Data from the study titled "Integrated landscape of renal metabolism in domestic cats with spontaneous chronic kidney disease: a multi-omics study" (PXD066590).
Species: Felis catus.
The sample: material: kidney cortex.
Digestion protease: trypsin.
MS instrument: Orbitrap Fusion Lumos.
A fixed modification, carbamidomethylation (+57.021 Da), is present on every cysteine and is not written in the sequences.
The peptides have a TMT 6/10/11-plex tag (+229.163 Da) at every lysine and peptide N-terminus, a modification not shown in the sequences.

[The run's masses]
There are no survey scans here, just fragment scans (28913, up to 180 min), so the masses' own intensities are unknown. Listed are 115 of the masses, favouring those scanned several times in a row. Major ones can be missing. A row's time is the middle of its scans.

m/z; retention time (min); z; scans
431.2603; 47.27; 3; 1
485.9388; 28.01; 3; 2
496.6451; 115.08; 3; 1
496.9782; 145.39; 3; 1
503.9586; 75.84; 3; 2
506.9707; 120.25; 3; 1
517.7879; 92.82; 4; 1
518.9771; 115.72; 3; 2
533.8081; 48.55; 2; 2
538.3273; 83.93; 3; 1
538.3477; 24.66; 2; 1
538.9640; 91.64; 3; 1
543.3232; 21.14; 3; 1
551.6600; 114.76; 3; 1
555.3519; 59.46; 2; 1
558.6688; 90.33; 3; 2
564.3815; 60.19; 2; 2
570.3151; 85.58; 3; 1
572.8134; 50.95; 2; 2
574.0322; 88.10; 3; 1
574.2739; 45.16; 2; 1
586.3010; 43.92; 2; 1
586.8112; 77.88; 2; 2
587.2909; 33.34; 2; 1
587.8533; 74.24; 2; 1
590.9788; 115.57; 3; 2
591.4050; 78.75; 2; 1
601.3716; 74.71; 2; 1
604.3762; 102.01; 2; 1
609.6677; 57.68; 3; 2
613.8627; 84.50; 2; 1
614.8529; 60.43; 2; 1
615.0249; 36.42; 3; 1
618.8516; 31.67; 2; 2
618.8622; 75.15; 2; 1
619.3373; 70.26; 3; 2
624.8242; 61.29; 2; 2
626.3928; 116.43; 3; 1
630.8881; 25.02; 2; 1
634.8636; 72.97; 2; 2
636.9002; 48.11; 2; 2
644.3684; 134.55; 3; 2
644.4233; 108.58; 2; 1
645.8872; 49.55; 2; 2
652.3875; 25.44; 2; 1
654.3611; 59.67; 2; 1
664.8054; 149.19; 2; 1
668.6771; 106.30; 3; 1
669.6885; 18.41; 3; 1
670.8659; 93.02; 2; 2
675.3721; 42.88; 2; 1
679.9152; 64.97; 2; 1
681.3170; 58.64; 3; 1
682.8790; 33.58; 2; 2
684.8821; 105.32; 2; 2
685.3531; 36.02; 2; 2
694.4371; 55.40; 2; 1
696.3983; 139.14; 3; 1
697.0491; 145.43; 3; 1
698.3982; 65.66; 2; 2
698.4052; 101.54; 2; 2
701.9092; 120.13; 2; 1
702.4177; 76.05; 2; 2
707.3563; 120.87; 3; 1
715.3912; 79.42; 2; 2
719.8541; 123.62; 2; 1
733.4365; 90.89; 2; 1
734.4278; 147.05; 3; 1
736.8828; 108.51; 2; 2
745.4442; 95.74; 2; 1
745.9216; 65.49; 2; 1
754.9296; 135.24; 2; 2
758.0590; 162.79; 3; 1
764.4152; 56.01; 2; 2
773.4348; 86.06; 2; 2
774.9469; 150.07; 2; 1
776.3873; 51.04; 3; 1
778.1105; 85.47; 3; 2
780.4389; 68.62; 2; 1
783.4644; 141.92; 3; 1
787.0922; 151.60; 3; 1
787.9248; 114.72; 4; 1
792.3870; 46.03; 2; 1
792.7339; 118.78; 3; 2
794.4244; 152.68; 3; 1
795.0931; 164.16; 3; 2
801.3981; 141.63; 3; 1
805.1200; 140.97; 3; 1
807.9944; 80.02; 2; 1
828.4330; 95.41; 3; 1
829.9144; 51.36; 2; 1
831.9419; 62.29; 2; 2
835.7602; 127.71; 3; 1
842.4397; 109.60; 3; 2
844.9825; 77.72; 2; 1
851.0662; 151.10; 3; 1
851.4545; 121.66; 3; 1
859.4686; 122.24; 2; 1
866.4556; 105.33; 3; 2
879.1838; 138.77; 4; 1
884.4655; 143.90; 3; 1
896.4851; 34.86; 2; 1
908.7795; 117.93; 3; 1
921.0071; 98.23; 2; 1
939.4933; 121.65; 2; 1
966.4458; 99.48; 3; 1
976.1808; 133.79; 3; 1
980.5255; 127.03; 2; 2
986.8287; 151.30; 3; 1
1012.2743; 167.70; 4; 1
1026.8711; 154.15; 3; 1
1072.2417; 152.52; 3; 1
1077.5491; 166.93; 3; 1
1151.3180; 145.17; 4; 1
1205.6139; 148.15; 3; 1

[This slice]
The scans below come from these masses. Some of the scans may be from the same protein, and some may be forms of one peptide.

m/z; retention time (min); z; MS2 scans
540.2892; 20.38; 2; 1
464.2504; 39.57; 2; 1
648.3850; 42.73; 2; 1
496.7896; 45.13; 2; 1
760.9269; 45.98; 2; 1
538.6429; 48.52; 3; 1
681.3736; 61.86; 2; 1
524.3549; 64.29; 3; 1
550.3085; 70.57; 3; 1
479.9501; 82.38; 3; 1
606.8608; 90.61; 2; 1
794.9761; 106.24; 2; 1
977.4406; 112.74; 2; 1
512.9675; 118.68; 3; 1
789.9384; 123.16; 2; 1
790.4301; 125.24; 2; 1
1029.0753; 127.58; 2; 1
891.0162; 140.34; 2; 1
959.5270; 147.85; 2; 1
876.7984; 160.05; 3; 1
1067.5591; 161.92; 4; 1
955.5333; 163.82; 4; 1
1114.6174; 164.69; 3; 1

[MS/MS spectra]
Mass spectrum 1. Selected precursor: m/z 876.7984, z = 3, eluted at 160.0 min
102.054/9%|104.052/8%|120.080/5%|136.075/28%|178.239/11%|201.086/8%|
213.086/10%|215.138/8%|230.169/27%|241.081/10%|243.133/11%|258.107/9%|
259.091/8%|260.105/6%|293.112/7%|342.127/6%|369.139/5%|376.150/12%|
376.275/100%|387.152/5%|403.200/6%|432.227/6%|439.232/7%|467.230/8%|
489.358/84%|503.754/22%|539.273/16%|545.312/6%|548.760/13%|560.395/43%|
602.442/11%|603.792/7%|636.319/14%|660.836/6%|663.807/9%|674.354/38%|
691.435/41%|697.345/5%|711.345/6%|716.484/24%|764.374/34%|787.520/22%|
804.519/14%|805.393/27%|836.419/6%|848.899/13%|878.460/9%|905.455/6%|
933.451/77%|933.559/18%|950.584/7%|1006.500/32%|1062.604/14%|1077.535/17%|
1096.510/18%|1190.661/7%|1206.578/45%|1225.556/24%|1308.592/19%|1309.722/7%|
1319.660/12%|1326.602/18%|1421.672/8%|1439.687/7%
Identified fragments:
376.275	y(1) +K
489.358	y(2) +I
602.442	y(3) +L
716.484	y(4) +N
787.520	y(5) +A
950.584	y(6) +Y
1309.722	y(9) +EET
636.319	b(3) +YQD
764.374	b(4) +Q
1006.500	b(6) +LE
1077.535	b(7) +A
1206.578	b(8) +E
1319.660	b(9) +I
933.559	y(6)-NH3
201.086	EA internal
215.138	LE-CO internal
241.081	EE-H2O internal
243.133	LE internal
259.091	EE internal
102.054	Imm-E
136.075	Imm-Y
230.169	tag ion
Rank 1: YQDQLEAEIEETYANLIK
Est. probability: 0.99
Competing matches: none
Protein: GB1/RHD3-type G domain-containing protein (ATL2, A0ABI7XFV2)

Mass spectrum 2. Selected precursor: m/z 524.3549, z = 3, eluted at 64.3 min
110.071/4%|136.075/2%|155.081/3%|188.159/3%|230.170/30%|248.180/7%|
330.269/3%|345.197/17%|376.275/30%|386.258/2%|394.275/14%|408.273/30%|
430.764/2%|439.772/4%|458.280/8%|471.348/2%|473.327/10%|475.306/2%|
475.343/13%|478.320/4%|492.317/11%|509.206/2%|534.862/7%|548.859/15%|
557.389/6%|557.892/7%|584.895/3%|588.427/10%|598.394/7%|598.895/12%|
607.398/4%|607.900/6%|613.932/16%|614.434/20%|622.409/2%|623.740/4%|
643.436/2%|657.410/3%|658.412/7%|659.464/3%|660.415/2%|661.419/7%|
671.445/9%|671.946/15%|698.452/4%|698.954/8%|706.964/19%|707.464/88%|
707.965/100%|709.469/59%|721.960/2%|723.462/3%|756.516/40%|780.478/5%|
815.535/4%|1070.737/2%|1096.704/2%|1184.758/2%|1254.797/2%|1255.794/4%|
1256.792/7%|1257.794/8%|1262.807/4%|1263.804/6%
Identified fragments:
376.275	y(1) +K
475.343	y(2) +V
588.427	y(3) +L
659.464	y(4) +A
756.516	y(5) +P
557.389	y(6)++ +K
613.932	y(7)++ +L
345.197	b(1) +D
458.280	b(2) +L
815.535	b(3) +K
408.273	b(3)++
492.317	b(5)++ +PA
1096.704	b(6) +L
548.859	b(6)++
598.394	b(7)++ +V
230.170	tag ion
557.892	y(6)++ M+1
614.434	y(7)++ M+1
Rank 1: DLKPALVK
Est. probability: 0.70
Competing matches: DLKPAIVK - 0.30
Protein: Alpha-2-macroglobulin (A2M, A0ABI7YCN6)

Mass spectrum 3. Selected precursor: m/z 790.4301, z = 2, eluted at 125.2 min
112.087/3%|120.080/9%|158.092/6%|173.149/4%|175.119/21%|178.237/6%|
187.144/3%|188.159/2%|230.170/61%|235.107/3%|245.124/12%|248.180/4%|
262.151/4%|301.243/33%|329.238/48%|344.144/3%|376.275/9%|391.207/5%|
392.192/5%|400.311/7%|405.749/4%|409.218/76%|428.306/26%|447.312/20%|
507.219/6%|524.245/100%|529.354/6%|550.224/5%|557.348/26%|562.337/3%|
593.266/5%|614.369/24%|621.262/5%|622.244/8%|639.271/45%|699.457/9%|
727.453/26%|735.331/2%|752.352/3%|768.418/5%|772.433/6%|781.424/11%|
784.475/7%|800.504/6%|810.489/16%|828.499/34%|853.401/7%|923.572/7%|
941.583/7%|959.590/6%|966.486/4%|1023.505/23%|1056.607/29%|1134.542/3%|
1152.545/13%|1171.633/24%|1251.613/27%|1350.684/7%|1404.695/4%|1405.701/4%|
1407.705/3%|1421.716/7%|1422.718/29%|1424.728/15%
Identified fragments:
175.119	y(1) +R
262.151	y(2) +S
409.218	y(3) +F
524.245	y(4) +D
639.271	y(5) +N[Deamidated]
752.352	y(6) +I
853.401	y(7) +T
966.486	y(8) +L
1023.505	y(9) +G
1152.545	y(10) +E
1251.613	y(11) +V
329.238	b(1) +V
428.306	b(2) +V
557.348	b(3) +E
614.369	b(4) +G
727.453	b(5) +L
828.499	b(6) +T
941.583	b(7) +I
1056.607	b(8) +N[Deamidated]
1171.633	b(9) +D
158.092	y(1)-NH3
245.124	y(2)-NH3
391.207	y(3)-H2O
392.192	y(3)-NH3
507.219	y(4)-NH3
621.262	y(5)-H2O
622.244	y(5)-NH3
735.331	y(6)-NH3
1134.542	y(10)-H2O
810.489	b(6)-H2O
923.572	b(7)-H2O
301.243	a(1)
400.311	a(2)
529.354	a(3)
699.457	a(5)
800.504	a(6)
781.424	p-H2O++
235.107	FS internal
344.144	IN[Deamidated]D internal
112.087	Imm-R-NH3
120.080	Imm-F
230.170	tag ion
Rank 1: VVEGLTIN[Deamidated]DFSR
Est. probability: 0.99
Competing matches: none
Protein: Malate dehydrogenase, cytoplasmic (MDH1, Q7YRU4)

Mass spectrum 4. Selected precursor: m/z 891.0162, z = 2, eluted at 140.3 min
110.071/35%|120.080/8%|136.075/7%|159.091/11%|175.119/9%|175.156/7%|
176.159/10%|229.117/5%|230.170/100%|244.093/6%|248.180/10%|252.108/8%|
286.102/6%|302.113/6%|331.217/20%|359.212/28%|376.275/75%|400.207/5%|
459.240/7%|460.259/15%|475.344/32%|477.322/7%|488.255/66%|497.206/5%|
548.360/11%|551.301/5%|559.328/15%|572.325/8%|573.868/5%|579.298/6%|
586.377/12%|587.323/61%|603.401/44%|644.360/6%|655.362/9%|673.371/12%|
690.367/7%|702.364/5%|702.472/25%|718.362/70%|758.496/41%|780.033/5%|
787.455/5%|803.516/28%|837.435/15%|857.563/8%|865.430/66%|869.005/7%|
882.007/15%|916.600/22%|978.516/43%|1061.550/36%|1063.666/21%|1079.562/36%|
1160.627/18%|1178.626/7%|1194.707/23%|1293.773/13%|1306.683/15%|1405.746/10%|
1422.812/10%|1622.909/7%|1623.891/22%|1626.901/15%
Identified fragments:
376.275	y(1) +K
475.344	y(2) +V
603.401	y(3) +Q
702.472	y(4) +V
803.516	y(5) +T
916.600	y(6) +L
1063.666	y(7) +F
1194.707	y(8) +M
1293.773	y(9) +V
1422.812	y(10) +E
359.212	b(1) +E
488.255	b(2) +E
587.323	b(3) +V
718.362	b(4) +M
865.430	b(5) +F
978.516	b(6) +L
1079.562	b(7) +T
1178.626	b(8) +V
1306.683	b(9) +Q
1405.746	b(10) +V
586.377	y(3)-NH3
1061.550	b(7)-H2O
1160.627	b(8)-H2O
331.217	a(1)
460.259	a(2)
559.328	a(3)
690.367	a(4)
837.435	a(5)
882.007	p-H2O++
229.117	EV internal
120.080	Imm-F
230.170	tag ion
Rank 1: EEVMFLTVQVK
Est. probability: 0.99
Competing matches: none
Protein: Alpha-2-macroglobulin (A2M, A0ABI7YCN6)

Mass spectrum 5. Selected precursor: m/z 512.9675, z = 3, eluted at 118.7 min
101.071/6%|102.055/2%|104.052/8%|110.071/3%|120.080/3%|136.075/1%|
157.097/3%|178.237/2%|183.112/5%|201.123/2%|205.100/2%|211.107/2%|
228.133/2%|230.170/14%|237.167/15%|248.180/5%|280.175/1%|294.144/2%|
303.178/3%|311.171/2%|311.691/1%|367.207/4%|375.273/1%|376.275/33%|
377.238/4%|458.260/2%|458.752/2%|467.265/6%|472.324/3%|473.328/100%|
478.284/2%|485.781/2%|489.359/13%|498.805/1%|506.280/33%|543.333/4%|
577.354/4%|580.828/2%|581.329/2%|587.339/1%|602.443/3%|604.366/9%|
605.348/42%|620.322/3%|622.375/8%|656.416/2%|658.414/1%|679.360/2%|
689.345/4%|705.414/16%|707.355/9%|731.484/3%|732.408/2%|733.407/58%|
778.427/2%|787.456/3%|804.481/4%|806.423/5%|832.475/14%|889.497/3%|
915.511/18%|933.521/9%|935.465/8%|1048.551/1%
Identified fragments:
376.275	y(1) +K
473.328	y(2) +P
237.167	y(2)++
604.366	y(3) +M
705.414	y(4) +T
804.481	y(5) +V
580.828	y(8)++ +EVQ
377.238	b(1) +F
506.280	b(2) +E
605.348	b(3) +V
733.407	b(4) +Q
832.475	b(5) +V
933.521	b(6) +T
787.456	y(5)-NH3
458.260	y(6)-NH3++
587.339	b(3)-H2O
915.511	b(6)-H2O
478.284	a(2)
577.354	a(3)
183.112	VT-H2O internal
201.123	VT internal
228.133	VQ internal
101.071	Imm-Q
102.055	Imm-E
104.052	Imm-M
120.080	Imm-F
230.170	tag ion
581.329	y(8)++ M+1
Rank 1: FEVQVTMPK
Est. probability: 0.99
Competing matches: none
Protein: Alpha-2-macroglobulin (A2M, A0ABI7YCN6)

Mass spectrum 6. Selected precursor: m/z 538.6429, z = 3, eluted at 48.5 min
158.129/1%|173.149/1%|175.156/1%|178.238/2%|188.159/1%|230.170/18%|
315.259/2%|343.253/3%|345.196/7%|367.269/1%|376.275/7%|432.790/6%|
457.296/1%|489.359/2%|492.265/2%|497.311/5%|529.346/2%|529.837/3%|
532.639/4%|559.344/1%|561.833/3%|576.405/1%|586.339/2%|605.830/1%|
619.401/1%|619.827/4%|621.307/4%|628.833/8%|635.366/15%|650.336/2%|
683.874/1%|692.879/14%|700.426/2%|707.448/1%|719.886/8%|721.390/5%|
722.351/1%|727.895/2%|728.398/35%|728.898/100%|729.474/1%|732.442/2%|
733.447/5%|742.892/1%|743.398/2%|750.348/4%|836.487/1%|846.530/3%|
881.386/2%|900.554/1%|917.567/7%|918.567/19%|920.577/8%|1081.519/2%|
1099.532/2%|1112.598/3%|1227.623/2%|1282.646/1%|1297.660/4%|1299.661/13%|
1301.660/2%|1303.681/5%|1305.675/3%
Identified fragments:
376.275	y(1) +K
367.269	y(2)++ +K
432.790	y(3)++ +M
497.311	y(4)++ +E
561.833	y(5)++ +E
635.366	y(6)++ +F
345.196	b(1) +D
492.265	b(2) +F
621.307	b(3) +E
750.348	b(4) +E
881.386	b(5) +M
619.827	b(6)++ +K
722.351	a(4)
532.639	p-H2O+++
230.170	tag ion
Rank 1: DFEEMKK
Est. probability: 0.99
Competing matches: none
Protein: Cytochrome c oxidase subunit 6C (A0ABI7Y279)

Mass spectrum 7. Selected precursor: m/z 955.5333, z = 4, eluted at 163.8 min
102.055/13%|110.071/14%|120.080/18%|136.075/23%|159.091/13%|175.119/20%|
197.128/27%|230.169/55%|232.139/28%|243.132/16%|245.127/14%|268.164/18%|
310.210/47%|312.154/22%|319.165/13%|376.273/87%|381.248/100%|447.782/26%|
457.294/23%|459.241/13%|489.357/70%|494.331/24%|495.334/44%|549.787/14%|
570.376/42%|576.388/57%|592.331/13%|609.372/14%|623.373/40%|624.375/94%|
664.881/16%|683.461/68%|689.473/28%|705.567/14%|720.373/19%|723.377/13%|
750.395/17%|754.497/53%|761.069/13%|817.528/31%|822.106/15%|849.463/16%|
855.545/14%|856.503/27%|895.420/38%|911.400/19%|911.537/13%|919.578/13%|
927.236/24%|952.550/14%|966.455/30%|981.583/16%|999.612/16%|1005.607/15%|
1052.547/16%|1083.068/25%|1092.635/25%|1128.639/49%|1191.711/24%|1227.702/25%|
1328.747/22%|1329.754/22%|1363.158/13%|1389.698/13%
Identified fragments: none
Rank 1: unidentified

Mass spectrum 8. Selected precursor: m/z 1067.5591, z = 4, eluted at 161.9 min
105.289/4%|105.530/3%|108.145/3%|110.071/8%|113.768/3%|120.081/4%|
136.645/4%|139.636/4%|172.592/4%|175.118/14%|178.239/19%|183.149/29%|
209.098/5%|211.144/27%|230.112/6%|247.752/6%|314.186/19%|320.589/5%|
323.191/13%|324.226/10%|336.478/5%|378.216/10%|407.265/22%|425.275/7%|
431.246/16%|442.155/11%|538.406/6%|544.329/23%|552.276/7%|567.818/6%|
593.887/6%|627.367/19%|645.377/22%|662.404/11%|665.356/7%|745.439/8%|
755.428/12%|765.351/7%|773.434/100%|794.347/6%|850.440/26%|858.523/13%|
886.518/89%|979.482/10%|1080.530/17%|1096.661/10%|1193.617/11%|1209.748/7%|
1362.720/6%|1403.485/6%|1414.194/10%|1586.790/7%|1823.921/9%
Identified fragments:
175.118	y(1) +R
552.276	y(4) +YVD
665.356	y(5) +I
850.440	y(7) +GQ
979.482	y(8) +E
1080.530	y(9) +T
1193.617	y(10) +I
1823.921	y(16)
431.246	b(3) +GGS
544.329	b(4) +I
645.377	b(5) +T
773.434	b(6) +Q
886.518	b(7) +I
1096.661	b(9) +PI
1209.748	b(10) +L
627.367	b(5)-H2O
755.428	b(6)-H2O
745.439	a(6)
858.523	a(7)
183.149	IP-CO internal
211.144	IP internal
230.112	TQ internal
324.226	IPI internal
425.275	PILT internal
442.155	PNDD internal
110.071	Imm-H
120.081	Imm-F
Rank 1: GGSITQIPILTMPNDDITHPIPDLTGFITEGQIYVDR
Est. probability: 0.90
Competing matches: none
Protein: Vacuolar proton pump subunit B (ATP6V1B1, A0ABI7XNK7)

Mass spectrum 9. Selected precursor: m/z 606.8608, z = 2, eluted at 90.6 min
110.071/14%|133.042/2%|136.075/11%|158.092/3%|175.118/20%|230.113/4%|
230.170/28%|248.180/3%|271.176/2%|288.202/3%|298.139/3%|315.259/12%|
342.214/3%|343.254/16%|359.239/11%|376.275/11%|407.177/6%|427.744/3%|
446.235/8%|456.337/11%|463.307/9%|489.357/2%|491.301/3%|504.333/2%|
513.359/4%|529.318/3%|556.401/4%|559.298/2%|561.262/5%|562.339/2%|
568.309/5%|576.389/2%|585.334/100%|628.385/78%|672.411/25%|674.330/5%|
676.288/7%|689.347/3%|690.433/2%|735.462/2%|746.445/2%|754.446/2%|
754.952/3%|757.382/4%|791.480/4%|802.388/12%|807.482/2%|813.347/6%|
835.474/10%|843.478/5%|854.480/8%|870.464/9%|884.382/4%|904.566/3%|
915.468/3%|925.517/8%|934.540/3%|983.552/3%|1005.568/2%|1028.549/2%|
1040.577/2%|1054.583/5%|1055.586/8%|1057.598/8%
Identified fragments:
175.118	y(1) +R
288.202	y(2) +L
359.239	y(3) +A
585.334	y(5) +PE
757.382	y(7) +GD
870.464	y(8) +L
343.254	b(1) +I
456.337	b(2) +L
513.359	b(3) +G
628.385	b(4) +D
854.480	b(6) +PE
925.517	b(7) +A
158.092	y(1)-NH3
271.176	y(2)-NH3
342.214	y(3)-NH3
568.309	y(5)-NH3
315.259	a(1)
298.139	PEA internal
230.170	tag ion
Rank 1: ILGDPEALR
Est. probability: 0.99
Competing matches: none
Protein: Transforming growth factor-beta-induced protein ig-h3 (TGFBI, A0ABI7XVU6)

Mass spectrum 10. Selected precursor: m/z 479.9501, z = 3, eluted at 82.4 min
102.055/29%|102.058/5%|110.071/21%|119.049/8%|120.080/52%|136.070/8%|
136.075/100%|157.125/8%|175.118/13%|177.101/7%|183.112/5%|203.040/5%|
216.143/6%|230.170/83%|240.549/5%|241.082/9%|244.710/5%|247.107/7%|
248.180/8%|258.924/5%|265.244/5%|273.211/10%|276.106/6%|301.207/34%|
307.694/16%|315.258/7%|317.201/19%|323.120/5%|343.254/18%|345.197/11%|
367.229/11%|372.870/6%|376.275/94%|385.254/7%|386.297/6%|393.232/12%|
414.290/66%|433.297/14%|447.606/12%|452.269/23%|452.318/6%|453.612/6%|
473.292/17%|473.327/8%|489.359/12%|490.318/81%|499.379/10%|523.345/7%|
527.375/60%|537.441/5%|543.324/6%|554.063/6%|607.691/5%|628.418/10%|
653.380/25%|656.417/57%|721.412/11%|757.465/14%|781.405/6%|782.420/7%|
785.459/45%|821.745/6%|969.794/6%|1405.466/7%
Identified fragments:
376.275	y(1) +K
490.318	y(2) +N
653.380	y(3) +Y
782.420	y(4) +E
301.207	b(1) +A
414.290	b(2) +L
527.375	b(3) +L
656.417	b(4) +E
785.459	b(5) +E
473.292	y(2)-NH3
273.211	a(1)
386.297	a(2)
499.379	a(3)
628.418	a(4)
757.465	a(5)
102.055	Imm-E
136.075	Imm-Y
230.170	tag ion
Rank 1: ALLEEYNK
Est. probability: 0.99
Competing matches: none
Protein: Dynactin subunit 3 (DCTN3, A0ABI7XGW3)

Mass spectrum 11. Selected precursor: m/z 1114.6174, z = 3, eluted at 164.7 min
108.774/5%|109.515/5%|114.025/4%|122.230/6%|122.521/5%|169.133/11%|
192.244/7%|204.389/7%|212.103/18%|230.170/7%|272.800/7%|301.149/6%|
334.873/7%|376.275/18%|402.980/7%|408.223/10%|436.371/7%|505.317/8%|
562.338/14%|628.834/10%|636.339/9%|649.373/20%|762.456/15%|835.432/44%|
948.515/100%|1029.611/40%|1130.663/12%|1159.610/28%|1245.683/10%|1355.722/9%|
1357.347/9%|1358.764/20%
Identified fragments:
376.275	y(1) +K
505.317	y(2) +E
562.338	y(3) +G
649.373	y(4) +S
762.456	y(5) +L
1029.611	y(8) +PGI
1130.663	y(9) +T
1245.683	y(10) +D
1358.764	y(11) +I
636.339	b(3) +FVC
835.432	b(5) +AQ
948.515	b(6) +L
1159.610	b(8) +PN
1355.722	b(10) +PV
212.103	PN internal
408.223	PNPV internal
230.170	tag ion
Rank 1: FVCAQLPNPVLESISVIDTPGILSGEK
Est. probability: 0.99
Competing matches: none
Protein: EH domain containing 3 (EHD3, A0ABI7WSP7)

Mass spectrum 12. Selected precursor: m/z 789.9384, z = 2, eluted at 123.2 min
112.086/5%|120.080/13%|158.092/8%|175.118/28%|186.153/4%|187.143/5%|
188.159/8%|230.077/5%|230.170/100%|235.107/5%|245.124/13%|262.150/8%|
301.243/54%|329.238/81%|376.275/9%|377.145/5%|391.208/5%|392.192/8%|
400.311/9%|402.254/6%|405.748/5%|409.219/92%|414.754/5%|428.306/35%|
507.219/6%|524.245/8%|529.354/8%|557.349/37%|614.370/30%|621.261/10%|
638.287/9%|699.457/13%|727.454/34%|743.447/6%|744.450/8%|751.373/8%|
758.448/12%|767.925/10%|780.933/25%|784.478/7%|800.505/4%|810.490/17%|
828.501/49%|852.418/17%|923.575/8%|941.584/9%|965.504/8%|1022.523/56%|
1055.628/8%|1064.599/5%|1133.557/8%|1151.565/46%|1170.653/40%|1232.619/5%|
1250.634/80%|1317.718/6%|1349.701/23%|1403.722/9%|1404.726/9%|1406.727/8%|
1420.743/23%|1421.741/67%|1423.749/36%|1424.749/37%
Against scan 3, the neutral mass is about 0.98 Da lighter. Shared peaks include that scan's b(4), b(5), b(6), b(7), y(1), y(2), y(3) and y(4). Moved by the same mass: scan 3's b(8) to 1055.628, b(9) to 1170.653, y(5) to 638.287, y(6) to 751.373, y(7) to 852.418.
Identified fragments:
175.118	y(1) +R
262.150	y(2) +S
409.219	y(3) +F
524.245	y(4) +D
638.287	y(5) +N
751.373	y(6) +I
852.418	y(7) +T
965.504	y(8) +L
1022.523	y(9) +G
1151.565	y(10) +E
1250.634	y(11) +V
329.238	b(1) +V
428.306	b(2) +V
557.349	b(3) +E
614.370	b(4) +G
727.454	b(5) +L
828.501	b(6) +T
941.584	b(7) +I
1055.628	b(8) +N
1170.653	b(9) +D
1317.718	b(10) +F
158.092	y(1)-NH3
245.124	y(2)-NH3
391.208	y(3)-H2O
392.192	y(3)-NH3
507.219	y(4)-NH3
621.261	y(5)-NH3
1133.557	y(10)-H2O
1232.619	y(11)-H2O
810.490	b(6)-H2O
923.575	b(7)-H2O
301.243	a(1)
400.311	a(2)
529.354	a(3)
699.457	a(5)
800.505	a(6)
780.933	p-H2O++
230.077	ND internal
235.107	FS internal
377.145	NDF internal
112.086	Imm-R-NH3
120.080	Imm-F
230.170	tag ion
Rank 1: VVEGLTINDFSR
Est. probability: 0.99
Competing matches: none
Protein: Malate dehydrogenase, cytoplasmic (MDH1, Q7YRU4)

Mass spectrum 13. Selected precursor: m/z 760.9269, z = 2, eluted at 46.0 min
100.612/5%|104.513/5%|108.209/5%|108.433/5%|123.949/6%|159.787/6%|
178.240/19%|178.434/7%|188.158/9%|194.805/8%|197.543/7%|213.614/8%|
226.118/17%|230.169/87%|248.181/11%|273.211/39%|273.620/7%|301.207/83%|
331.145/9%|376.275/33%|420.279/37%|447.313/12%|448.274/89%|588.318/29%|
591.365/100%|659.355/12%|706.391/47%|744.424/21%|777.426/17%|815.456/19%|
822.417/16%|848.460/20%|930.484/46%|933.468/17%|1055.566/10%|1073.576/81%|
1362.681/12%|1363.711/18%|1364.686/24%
Identified fragments:
376.275	y(1) +K
447.313	y(2) +A
591.365	y(4) +GS
706.391	y(5) +N[Deamidated]
777.426	y(6) +A
848.460	y(7) +A
1073.576	y(9) +PQ
301.207	b(1) +A
448.274	b(2) +F
744.424	b(5) +PQA
815.456	b(6) +A
930.484	b(7) +N[Deamidated]
1055.566	y(9)-H2O
273.211	a(1)
420.279	a(2)
226.118	PQ internal
230.169	tag ion
Rank 1: AFPQAAN[Deamidated]GSAK
Est. probability: 0.99
Competing matches: none
Protein: palmitoyl-protein hydrolase (LYPLA2, A0ABI8AN39)

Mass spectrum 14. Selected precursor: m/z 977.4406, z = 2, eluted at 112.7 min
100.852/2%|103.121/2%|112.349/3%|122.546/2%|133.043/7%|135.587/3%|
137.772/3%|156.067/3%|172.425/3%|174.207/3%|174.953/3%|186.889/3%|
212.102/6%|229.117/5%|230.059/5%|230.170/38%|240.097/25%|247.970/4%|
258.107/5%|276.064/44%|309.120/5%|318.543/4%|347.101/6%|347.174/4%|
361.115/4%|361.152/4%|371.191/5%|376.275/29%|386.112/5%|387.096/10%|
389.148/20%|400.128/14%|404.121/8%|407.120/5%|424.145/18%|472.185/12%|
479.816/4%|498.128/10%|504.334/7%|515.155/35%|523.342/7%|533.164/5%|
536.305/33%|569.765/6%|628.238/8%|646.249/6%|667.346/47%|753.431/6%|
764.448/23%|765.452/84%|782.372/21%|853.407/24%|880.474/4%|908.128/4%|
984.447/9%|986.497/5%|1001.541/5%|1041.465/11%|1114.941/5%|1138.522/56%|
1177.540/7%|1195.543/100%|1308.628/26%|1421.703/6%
Identified fragments: none
Rank 1: no peptide assigned

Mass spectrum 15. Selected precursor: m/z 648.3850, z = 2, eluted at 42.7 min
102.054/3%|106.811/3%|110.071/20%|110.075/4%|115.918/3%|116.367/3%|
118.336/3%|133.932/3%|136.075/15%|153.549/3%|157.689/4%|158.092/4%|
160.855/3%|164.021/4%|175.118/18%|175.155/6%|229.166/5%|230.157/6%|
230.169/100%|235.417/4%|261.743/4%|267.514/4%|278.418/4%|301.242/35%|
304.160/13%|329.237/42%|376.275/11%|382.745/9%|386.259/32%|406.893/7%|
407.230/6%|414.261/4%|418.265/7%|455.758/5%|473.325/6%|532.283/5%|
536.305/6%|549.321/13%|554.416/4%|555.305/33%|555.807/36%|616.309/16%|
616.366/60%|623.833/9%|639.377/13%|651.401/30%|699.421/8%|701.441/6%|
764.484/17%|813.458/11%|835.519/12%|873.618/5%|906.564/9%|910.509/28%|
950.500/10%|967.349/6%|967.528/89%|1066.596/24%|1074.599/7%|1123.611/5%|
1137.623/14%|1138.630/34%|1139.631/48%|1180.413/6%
Identified fragments:
175.118	y(1) +R
532.283	y(5)
813.458	y(8) +PAL
407.230	y(8)++
910.509	y(9) +P
455.758	y(9)++
967.528	y(10) +G
329.237	b(1) +V
386.259	b(2) +G
651.401	b(5) +PPA
764.484	b(6) +L
835.519	b(7) +A
906.564	b(8) +A
158.092	y(1)-NH3
950.500	y(10)-NH3
301.242	a(1)
639.377	p-H2O++
230.169	tag ion
Rank 1: VGPPALAAQSR
Est. probability: 0.99
Competing matches: none
Protein: Papilin, proteoglycan like sulfated glycoprotein (PAPLN, A0ABI7ZKJ8)

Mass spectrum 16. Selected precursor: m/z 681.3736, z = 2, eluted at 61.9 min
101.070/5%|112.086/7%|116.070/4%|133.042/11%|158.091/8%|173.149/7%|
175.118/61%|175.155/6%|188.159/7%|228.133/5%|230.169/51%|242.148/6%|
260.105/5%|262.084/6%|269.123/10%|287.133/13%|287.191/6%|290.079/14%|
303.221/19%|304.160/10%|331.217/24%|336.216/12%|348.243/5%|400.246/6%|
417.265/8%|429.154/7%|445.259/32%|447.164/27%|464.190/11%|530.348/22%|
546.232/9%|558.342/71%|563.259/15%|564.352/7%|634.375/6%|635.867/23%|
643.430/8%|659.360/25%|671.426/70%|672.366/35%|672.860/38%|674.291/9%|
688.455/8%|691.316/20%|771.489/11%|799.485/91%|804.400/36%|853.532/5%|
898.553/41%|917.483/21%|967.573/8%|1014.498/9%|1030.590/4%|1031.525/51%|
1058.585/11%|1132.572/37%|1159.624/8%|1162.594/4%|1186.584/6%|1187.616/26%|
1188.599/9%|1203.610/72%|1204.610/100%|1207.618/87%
Identified fragments: none
Rank 1: no confident match

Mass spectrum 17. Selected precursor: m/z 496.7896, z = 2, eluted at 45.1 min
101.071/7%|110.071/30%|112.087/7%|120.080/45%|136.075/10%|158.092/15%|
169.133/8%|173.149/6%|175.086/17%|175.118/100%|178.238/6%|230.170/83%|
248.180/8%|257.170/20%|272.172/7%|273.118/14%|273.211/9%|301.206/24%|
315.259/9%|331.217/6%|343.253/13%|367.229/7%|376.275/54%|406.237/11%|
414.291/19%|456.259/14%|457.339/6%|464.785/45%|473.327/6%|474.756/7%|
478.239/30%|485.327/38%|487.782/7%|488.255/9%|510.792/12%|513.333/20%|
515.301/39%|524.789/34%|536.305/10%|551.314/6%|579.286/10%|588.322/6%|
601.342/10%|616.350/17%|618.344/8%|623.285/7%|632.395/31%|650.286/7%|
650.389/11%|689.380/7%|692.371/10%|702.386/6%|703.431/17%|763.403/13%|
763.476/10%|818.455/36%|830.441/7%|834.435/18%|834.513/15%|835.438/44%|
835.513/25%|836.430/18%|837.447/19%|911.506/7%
Identified fragments:
175.118	y(1) +R
579.286	y(5)
692.371	y(6) +I
301.206	b(1) +A
414.291	b(2) +I
485.327	b(3) +A
632.395	b(4) +F
703.431	b(5) +A
818.455	b(6) +D
158.092	y(1)-NH3
273.118	y(2)-NH3
273.211	a(1)
487.782	p-H2O++
112.087	Imm-R-NH3
120.080	Imm-F
230.170	tag ion
Rank 1: AIAFADR
Est. probability: 0.98
Competing matches: none
Protein: Glutamyl-tRNA(Gln) amidotransferase subunit C, mitochondrial (GATC, A0ABI8A0W5)

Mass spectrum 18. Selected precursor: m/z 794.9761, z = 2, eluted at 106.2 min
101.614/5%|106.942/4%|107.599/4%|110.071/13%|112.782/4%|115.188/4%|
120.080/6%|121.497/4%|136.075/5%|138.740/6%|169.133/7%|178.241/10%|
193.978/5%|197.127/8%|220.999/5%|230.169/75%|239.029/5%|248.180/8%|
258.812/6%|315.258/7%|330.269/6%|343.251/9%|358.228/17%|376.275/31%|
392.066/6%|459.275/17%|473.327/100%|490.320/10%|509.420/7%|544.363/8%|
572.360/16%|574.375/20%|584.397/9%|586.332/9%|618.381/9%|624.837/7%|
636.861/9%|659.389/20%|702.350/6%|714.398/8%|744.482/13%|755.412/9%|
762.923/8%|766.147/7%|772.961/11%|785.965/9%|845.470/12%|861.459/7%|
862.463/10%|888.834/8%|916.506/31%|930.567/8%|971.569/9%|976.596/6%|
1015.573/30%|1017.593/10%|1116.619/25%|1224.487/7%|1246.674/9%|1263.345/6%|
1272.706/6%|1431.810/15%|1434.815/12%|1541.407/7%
Identified fragments:
376.275	y(1) +K
473.327	y(2) +P
574.375	y(3) +T
744.482	y(5) +AV
930.567	y(6) +W
1017.593	y(7) +S
358.228	b(1) +Q
459.275	b(2) +T
572.360	b(3) +L
659.389	b(4) +S
845.470	b(5) +W
916.506	b(6) +A
1015.573	b(7) +V
1116.619	b(8) +T
544.363	a(3)
785.965	p-H2O++
230.169	tag ion
Rank 1: QTLSWAVTPK
Est. probability: 0.99
Competing matches: none
Protein: Alpha-2-macroglobulin (A2M, A0ABI7YCN6)

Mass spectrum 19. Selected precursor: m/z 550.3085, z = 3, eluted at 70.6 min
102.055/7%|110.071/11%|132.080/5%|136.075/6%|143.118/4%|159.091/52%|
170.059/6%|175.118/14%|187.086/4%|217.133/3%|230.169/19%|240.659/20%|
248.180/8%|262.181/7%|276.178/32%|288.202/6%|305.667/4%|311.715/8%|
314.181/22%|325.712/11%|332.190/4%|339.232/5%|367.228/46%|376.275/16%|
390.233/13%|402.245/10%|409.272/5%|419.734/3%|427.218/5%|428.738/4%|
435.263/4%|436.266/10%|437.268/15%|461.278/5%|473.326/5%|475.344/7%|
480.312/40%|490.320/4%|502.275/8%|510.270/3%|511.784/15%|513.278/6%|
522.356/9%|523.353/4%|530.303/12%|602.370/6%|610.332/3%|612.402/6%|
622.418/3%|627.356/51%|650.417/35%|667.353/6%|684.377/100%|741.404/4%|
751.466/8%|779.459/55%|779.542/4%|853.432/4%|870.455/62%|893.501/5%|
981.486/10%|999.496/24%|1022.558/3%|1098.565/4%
Identified fragments:
175.118	y(1) +R
288.202	y(2) +I
402.245	y(3) +N
530.303	y(4) +Q
627.356	y(5) +P
314.181	y(5)++
684.377	y(6) +G
870.455	y(7) +W
999.496	y(8) +E
1098.565	y(9) +V
367.228	b(1) +H
480.312	b(2) +L
240.659	b(2)++
276.178	b(3)++ +A
650.417	b(4) +V
325.712	b(4)++
779.459	b(5) +E
390.233	b(5)++
1022.558	b(7) +WG
511.784	b(7)++
513.278	y(4)-NH3
610.332	y(5)-NH3
305.667	y(5)-NH3++
667.353	y(6)-NH3
853.432	y(7)-NH3
427.218	y(7)-NH3++
981.486	y(8)-H2O
339.232	a(1)
523.353	a(3)
622.418	a(4)
751.466	a(5)
102.055	Imm-E
110.071	Imm-H
159.091	Imm-W
230.169	tag ion
Rank 1: HLAVEWGPQNIR
Est. probability: 0.99
Competing matches: none
Protein: Peroxisomal 2,4-dienoyl-CoA reductase [(3E)-enoyl-CoA-producing] (DECR2, A0ABI7WN30)

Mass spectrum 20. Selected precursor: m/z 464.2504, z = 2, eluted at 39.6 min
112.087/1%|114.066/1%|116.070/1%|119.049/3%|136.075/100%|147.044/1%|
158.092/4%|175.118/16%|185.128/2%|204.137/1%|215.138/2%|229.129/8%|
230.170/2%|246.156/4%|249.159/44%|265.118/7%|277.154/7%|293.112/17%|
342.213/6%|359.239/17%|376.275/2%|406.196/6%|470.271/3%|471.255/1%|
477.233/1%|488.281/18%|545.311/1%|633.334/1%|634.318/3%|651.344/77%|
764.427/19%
Identified fragments: none
Rank 1: none found

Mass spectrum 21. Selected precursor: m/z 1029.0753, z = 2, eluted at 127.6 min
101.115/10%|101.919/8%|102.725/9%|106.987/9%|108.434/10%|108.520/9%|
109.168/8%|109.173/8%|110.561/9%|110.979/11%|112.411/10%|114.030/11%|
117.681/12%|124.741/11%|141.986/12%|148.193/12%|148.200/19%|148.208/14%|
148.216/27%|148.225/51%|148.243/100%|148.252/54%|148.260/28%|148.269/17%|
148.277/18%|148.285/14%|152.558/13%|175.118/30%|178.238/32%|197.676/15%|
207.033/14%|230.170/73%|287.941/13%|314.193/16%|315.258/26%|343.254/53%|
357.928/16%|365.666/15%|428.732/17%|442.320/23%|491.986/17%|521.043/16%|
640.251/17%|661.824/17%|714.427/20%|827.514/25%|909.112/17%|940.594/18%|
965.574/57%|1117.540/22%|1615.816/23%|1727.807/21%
Identified fragments:
175.118	y(1) +R
1117.540	y(9)
1615.816	y(14)
343.254	b(1) +L
442.320	b(2) +V
714.427	b(5) +SAN
827.514	b(6) +L
940.594	b(7) +I
315.258	a(1)
230.170	tag ion
Rank 1: LVSANLITVQNEELER
Est. probability: 0.90
Competing matches: none
Protein: Arsenite methyltransferase (AS3MT, A0ABI7W0I4)

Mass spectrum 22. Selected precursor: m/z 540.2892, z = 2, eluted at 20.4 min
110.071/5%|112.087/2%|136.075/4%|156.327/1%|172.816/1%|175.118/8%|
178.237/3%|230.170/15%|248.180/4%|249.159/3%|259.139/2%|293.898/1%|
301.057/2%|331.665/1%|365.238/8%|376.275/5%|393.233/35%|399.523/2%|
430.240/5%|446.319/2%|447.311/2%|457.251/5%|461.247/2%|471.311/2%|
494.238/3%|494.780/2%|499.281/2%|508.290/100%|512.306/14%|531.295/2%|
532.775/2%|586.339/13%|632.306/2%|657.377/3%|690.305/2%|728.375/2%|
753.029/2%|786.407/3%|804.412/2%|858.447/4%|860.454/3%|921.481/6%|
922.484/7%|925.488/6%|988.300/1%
Identified fragments:
175.118	y(1) +R
494.238	y(4) +AM[Oxidation]T
471.311	b(3) +AAV
586.339	b(4) +D
657.377	b(5) +A
804.412	b(6) +M[Oxidation]
259.139	y(2)-NH3
430.240	y(4)-CH4SO
786.407	b(6)-H2O
508.290	p-CH4SO++
112.087	Imm-R-NH3
230.170	tag ion
Rank 1: AAVDAM[Oxidation]TR
Est. probability: 0.90
Competing matches: none
Protein: Peroxisomal 2,4-dienoyl-CoA reductase [(3E)-enoyl-CoA-producing] (DECR2, A0ABI7WN30)

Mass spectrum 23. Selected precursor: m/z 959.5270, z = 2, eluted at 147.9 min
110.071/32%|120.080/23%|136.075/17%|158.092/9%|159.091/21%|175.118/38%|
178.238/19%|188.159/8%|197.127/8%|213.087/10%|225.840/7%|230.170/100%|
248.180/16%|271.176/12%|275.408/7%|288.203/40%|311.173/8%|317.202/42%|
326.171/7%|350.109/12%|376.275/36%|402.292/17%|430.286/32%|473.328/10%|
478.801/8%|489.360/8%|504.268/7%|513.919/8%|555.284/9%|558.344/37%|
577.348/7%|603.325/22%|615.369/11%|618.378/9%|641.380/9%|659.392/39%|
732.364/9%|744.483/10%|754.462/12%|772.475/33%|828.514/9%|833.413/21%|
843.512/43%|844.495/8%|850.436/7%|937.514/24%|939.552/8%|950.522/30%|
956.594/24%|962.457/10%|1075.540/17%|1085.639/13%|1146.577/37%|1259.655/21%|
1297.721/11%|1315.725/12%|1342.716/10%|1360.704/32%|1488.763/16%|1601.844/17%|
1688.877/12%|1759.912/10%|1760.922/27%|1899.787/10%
Identified fragments:
175.118	y(1) +R
288.203	y(2) +L
603.325	y(4) +WE
732.364	y(5) +E
833.413	y(6) +T
962.457	y(7) +E
1075.540	y(8) +L
1146.577	y(9) +A
1259.655	y(10) +L
1360.704	y(11) +T
1488.763	y(12) +Q
1601.844	y(13) +L
317.202	b(1) +S
430.286	b(2) +L
558.344	b(3) +Q
659.392	b(4) +T
772.475	b(5) +L
843.512	b(6) +A
956.594	b(7) +L
1085.639	b(8) +E
1315.725	b(10) +TE
158.092	y(1)-NH3
271.176	y(2)-NH3
641.380	b(4)-H2O
754.462	b(5)-H2O
1297.721	b(10)-H2O
402.292	a(2)
744.483	a(5)
950.522	p-H2O++
159.091	Imm-W
230.170	tag ion
Rank 1: SLQTLALETEWELR
Est. probability: 0.99
Competing matches: none
Protein: ER membrane protein complex subunit 1 (EMC1, A0ABI7ZPV3)

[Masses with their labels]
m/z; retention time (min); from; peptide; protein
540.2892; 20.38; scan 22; AAVDAM[Oxidation]TR; DECR2
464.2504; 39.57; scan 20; no label; -
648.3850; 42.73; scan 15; VGPPALAAQSR; PAPLN
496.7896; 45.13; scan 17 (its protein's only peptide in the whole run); AIAFADR; GATC (rests on one peptide)
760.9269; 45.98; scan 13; AFPQAAN[Deamidated]GSAK; LYPLA2
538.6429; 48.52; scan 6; DFEEMKK; Cytochrome c oxidase subunit 6C (A0ABI7Y279)
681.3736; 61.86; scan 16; no label; -
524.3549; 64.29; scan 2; DLKPALVK (I or L uncertain); A2M
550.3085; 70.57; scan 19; HLAVEWGPQNIR; DECR2
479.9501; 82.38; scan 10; ALLEEYNK; DCTN3
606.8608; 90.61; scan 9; ILGDPEALR; TGFBI
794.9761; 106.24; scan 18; QTLSWAVTPK; A2M
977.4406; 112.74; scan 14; no label; -
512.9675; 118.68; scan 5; FEVQVTMPK; A2M
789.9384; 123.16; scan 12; VVEGLTINDFSR; MDH1
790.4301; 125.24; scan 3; VVEGLTIN[Deamidated]DFSR; MDH1
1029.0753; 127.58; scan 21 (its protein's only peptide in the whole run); LVSANLITVQNEELER; AS3MT (rests on one peptide)
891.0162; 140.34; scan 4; EEVMFLTVQVK; A2M
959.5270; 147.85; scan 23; SLQTLALETEWELR; EMC1
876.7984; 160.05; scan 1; YQDQLEAEIEETYANLIK; ATL2
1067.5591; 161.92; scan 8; GGSITQIPILTMPNDDITHPIPDLTGFITEGQIYVDR; ATP6V1B1
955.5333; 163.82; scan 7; no label; -
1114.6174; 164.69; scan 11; FVCAQLPNPVLESISVIDTPGILSGEK; EHD3

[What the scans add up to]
- Scans 2, 4, 5 and 18: 4 peptides of Alpha-2-macroglobulin (A2M, A0ABI7YCN6). These scans cover residues 87-97, 218-226, 844-853 and 1431-1438 of its 1464 residues.
- Scans 19 and 22: 2 peptides of Peroxisomal 2,4-dienoyl-CoA reductase [(3E)-enoyl-CoA-producing] (DECR2, A0ABI7WN30). These scans cover residues 160-179 of its 269 residues.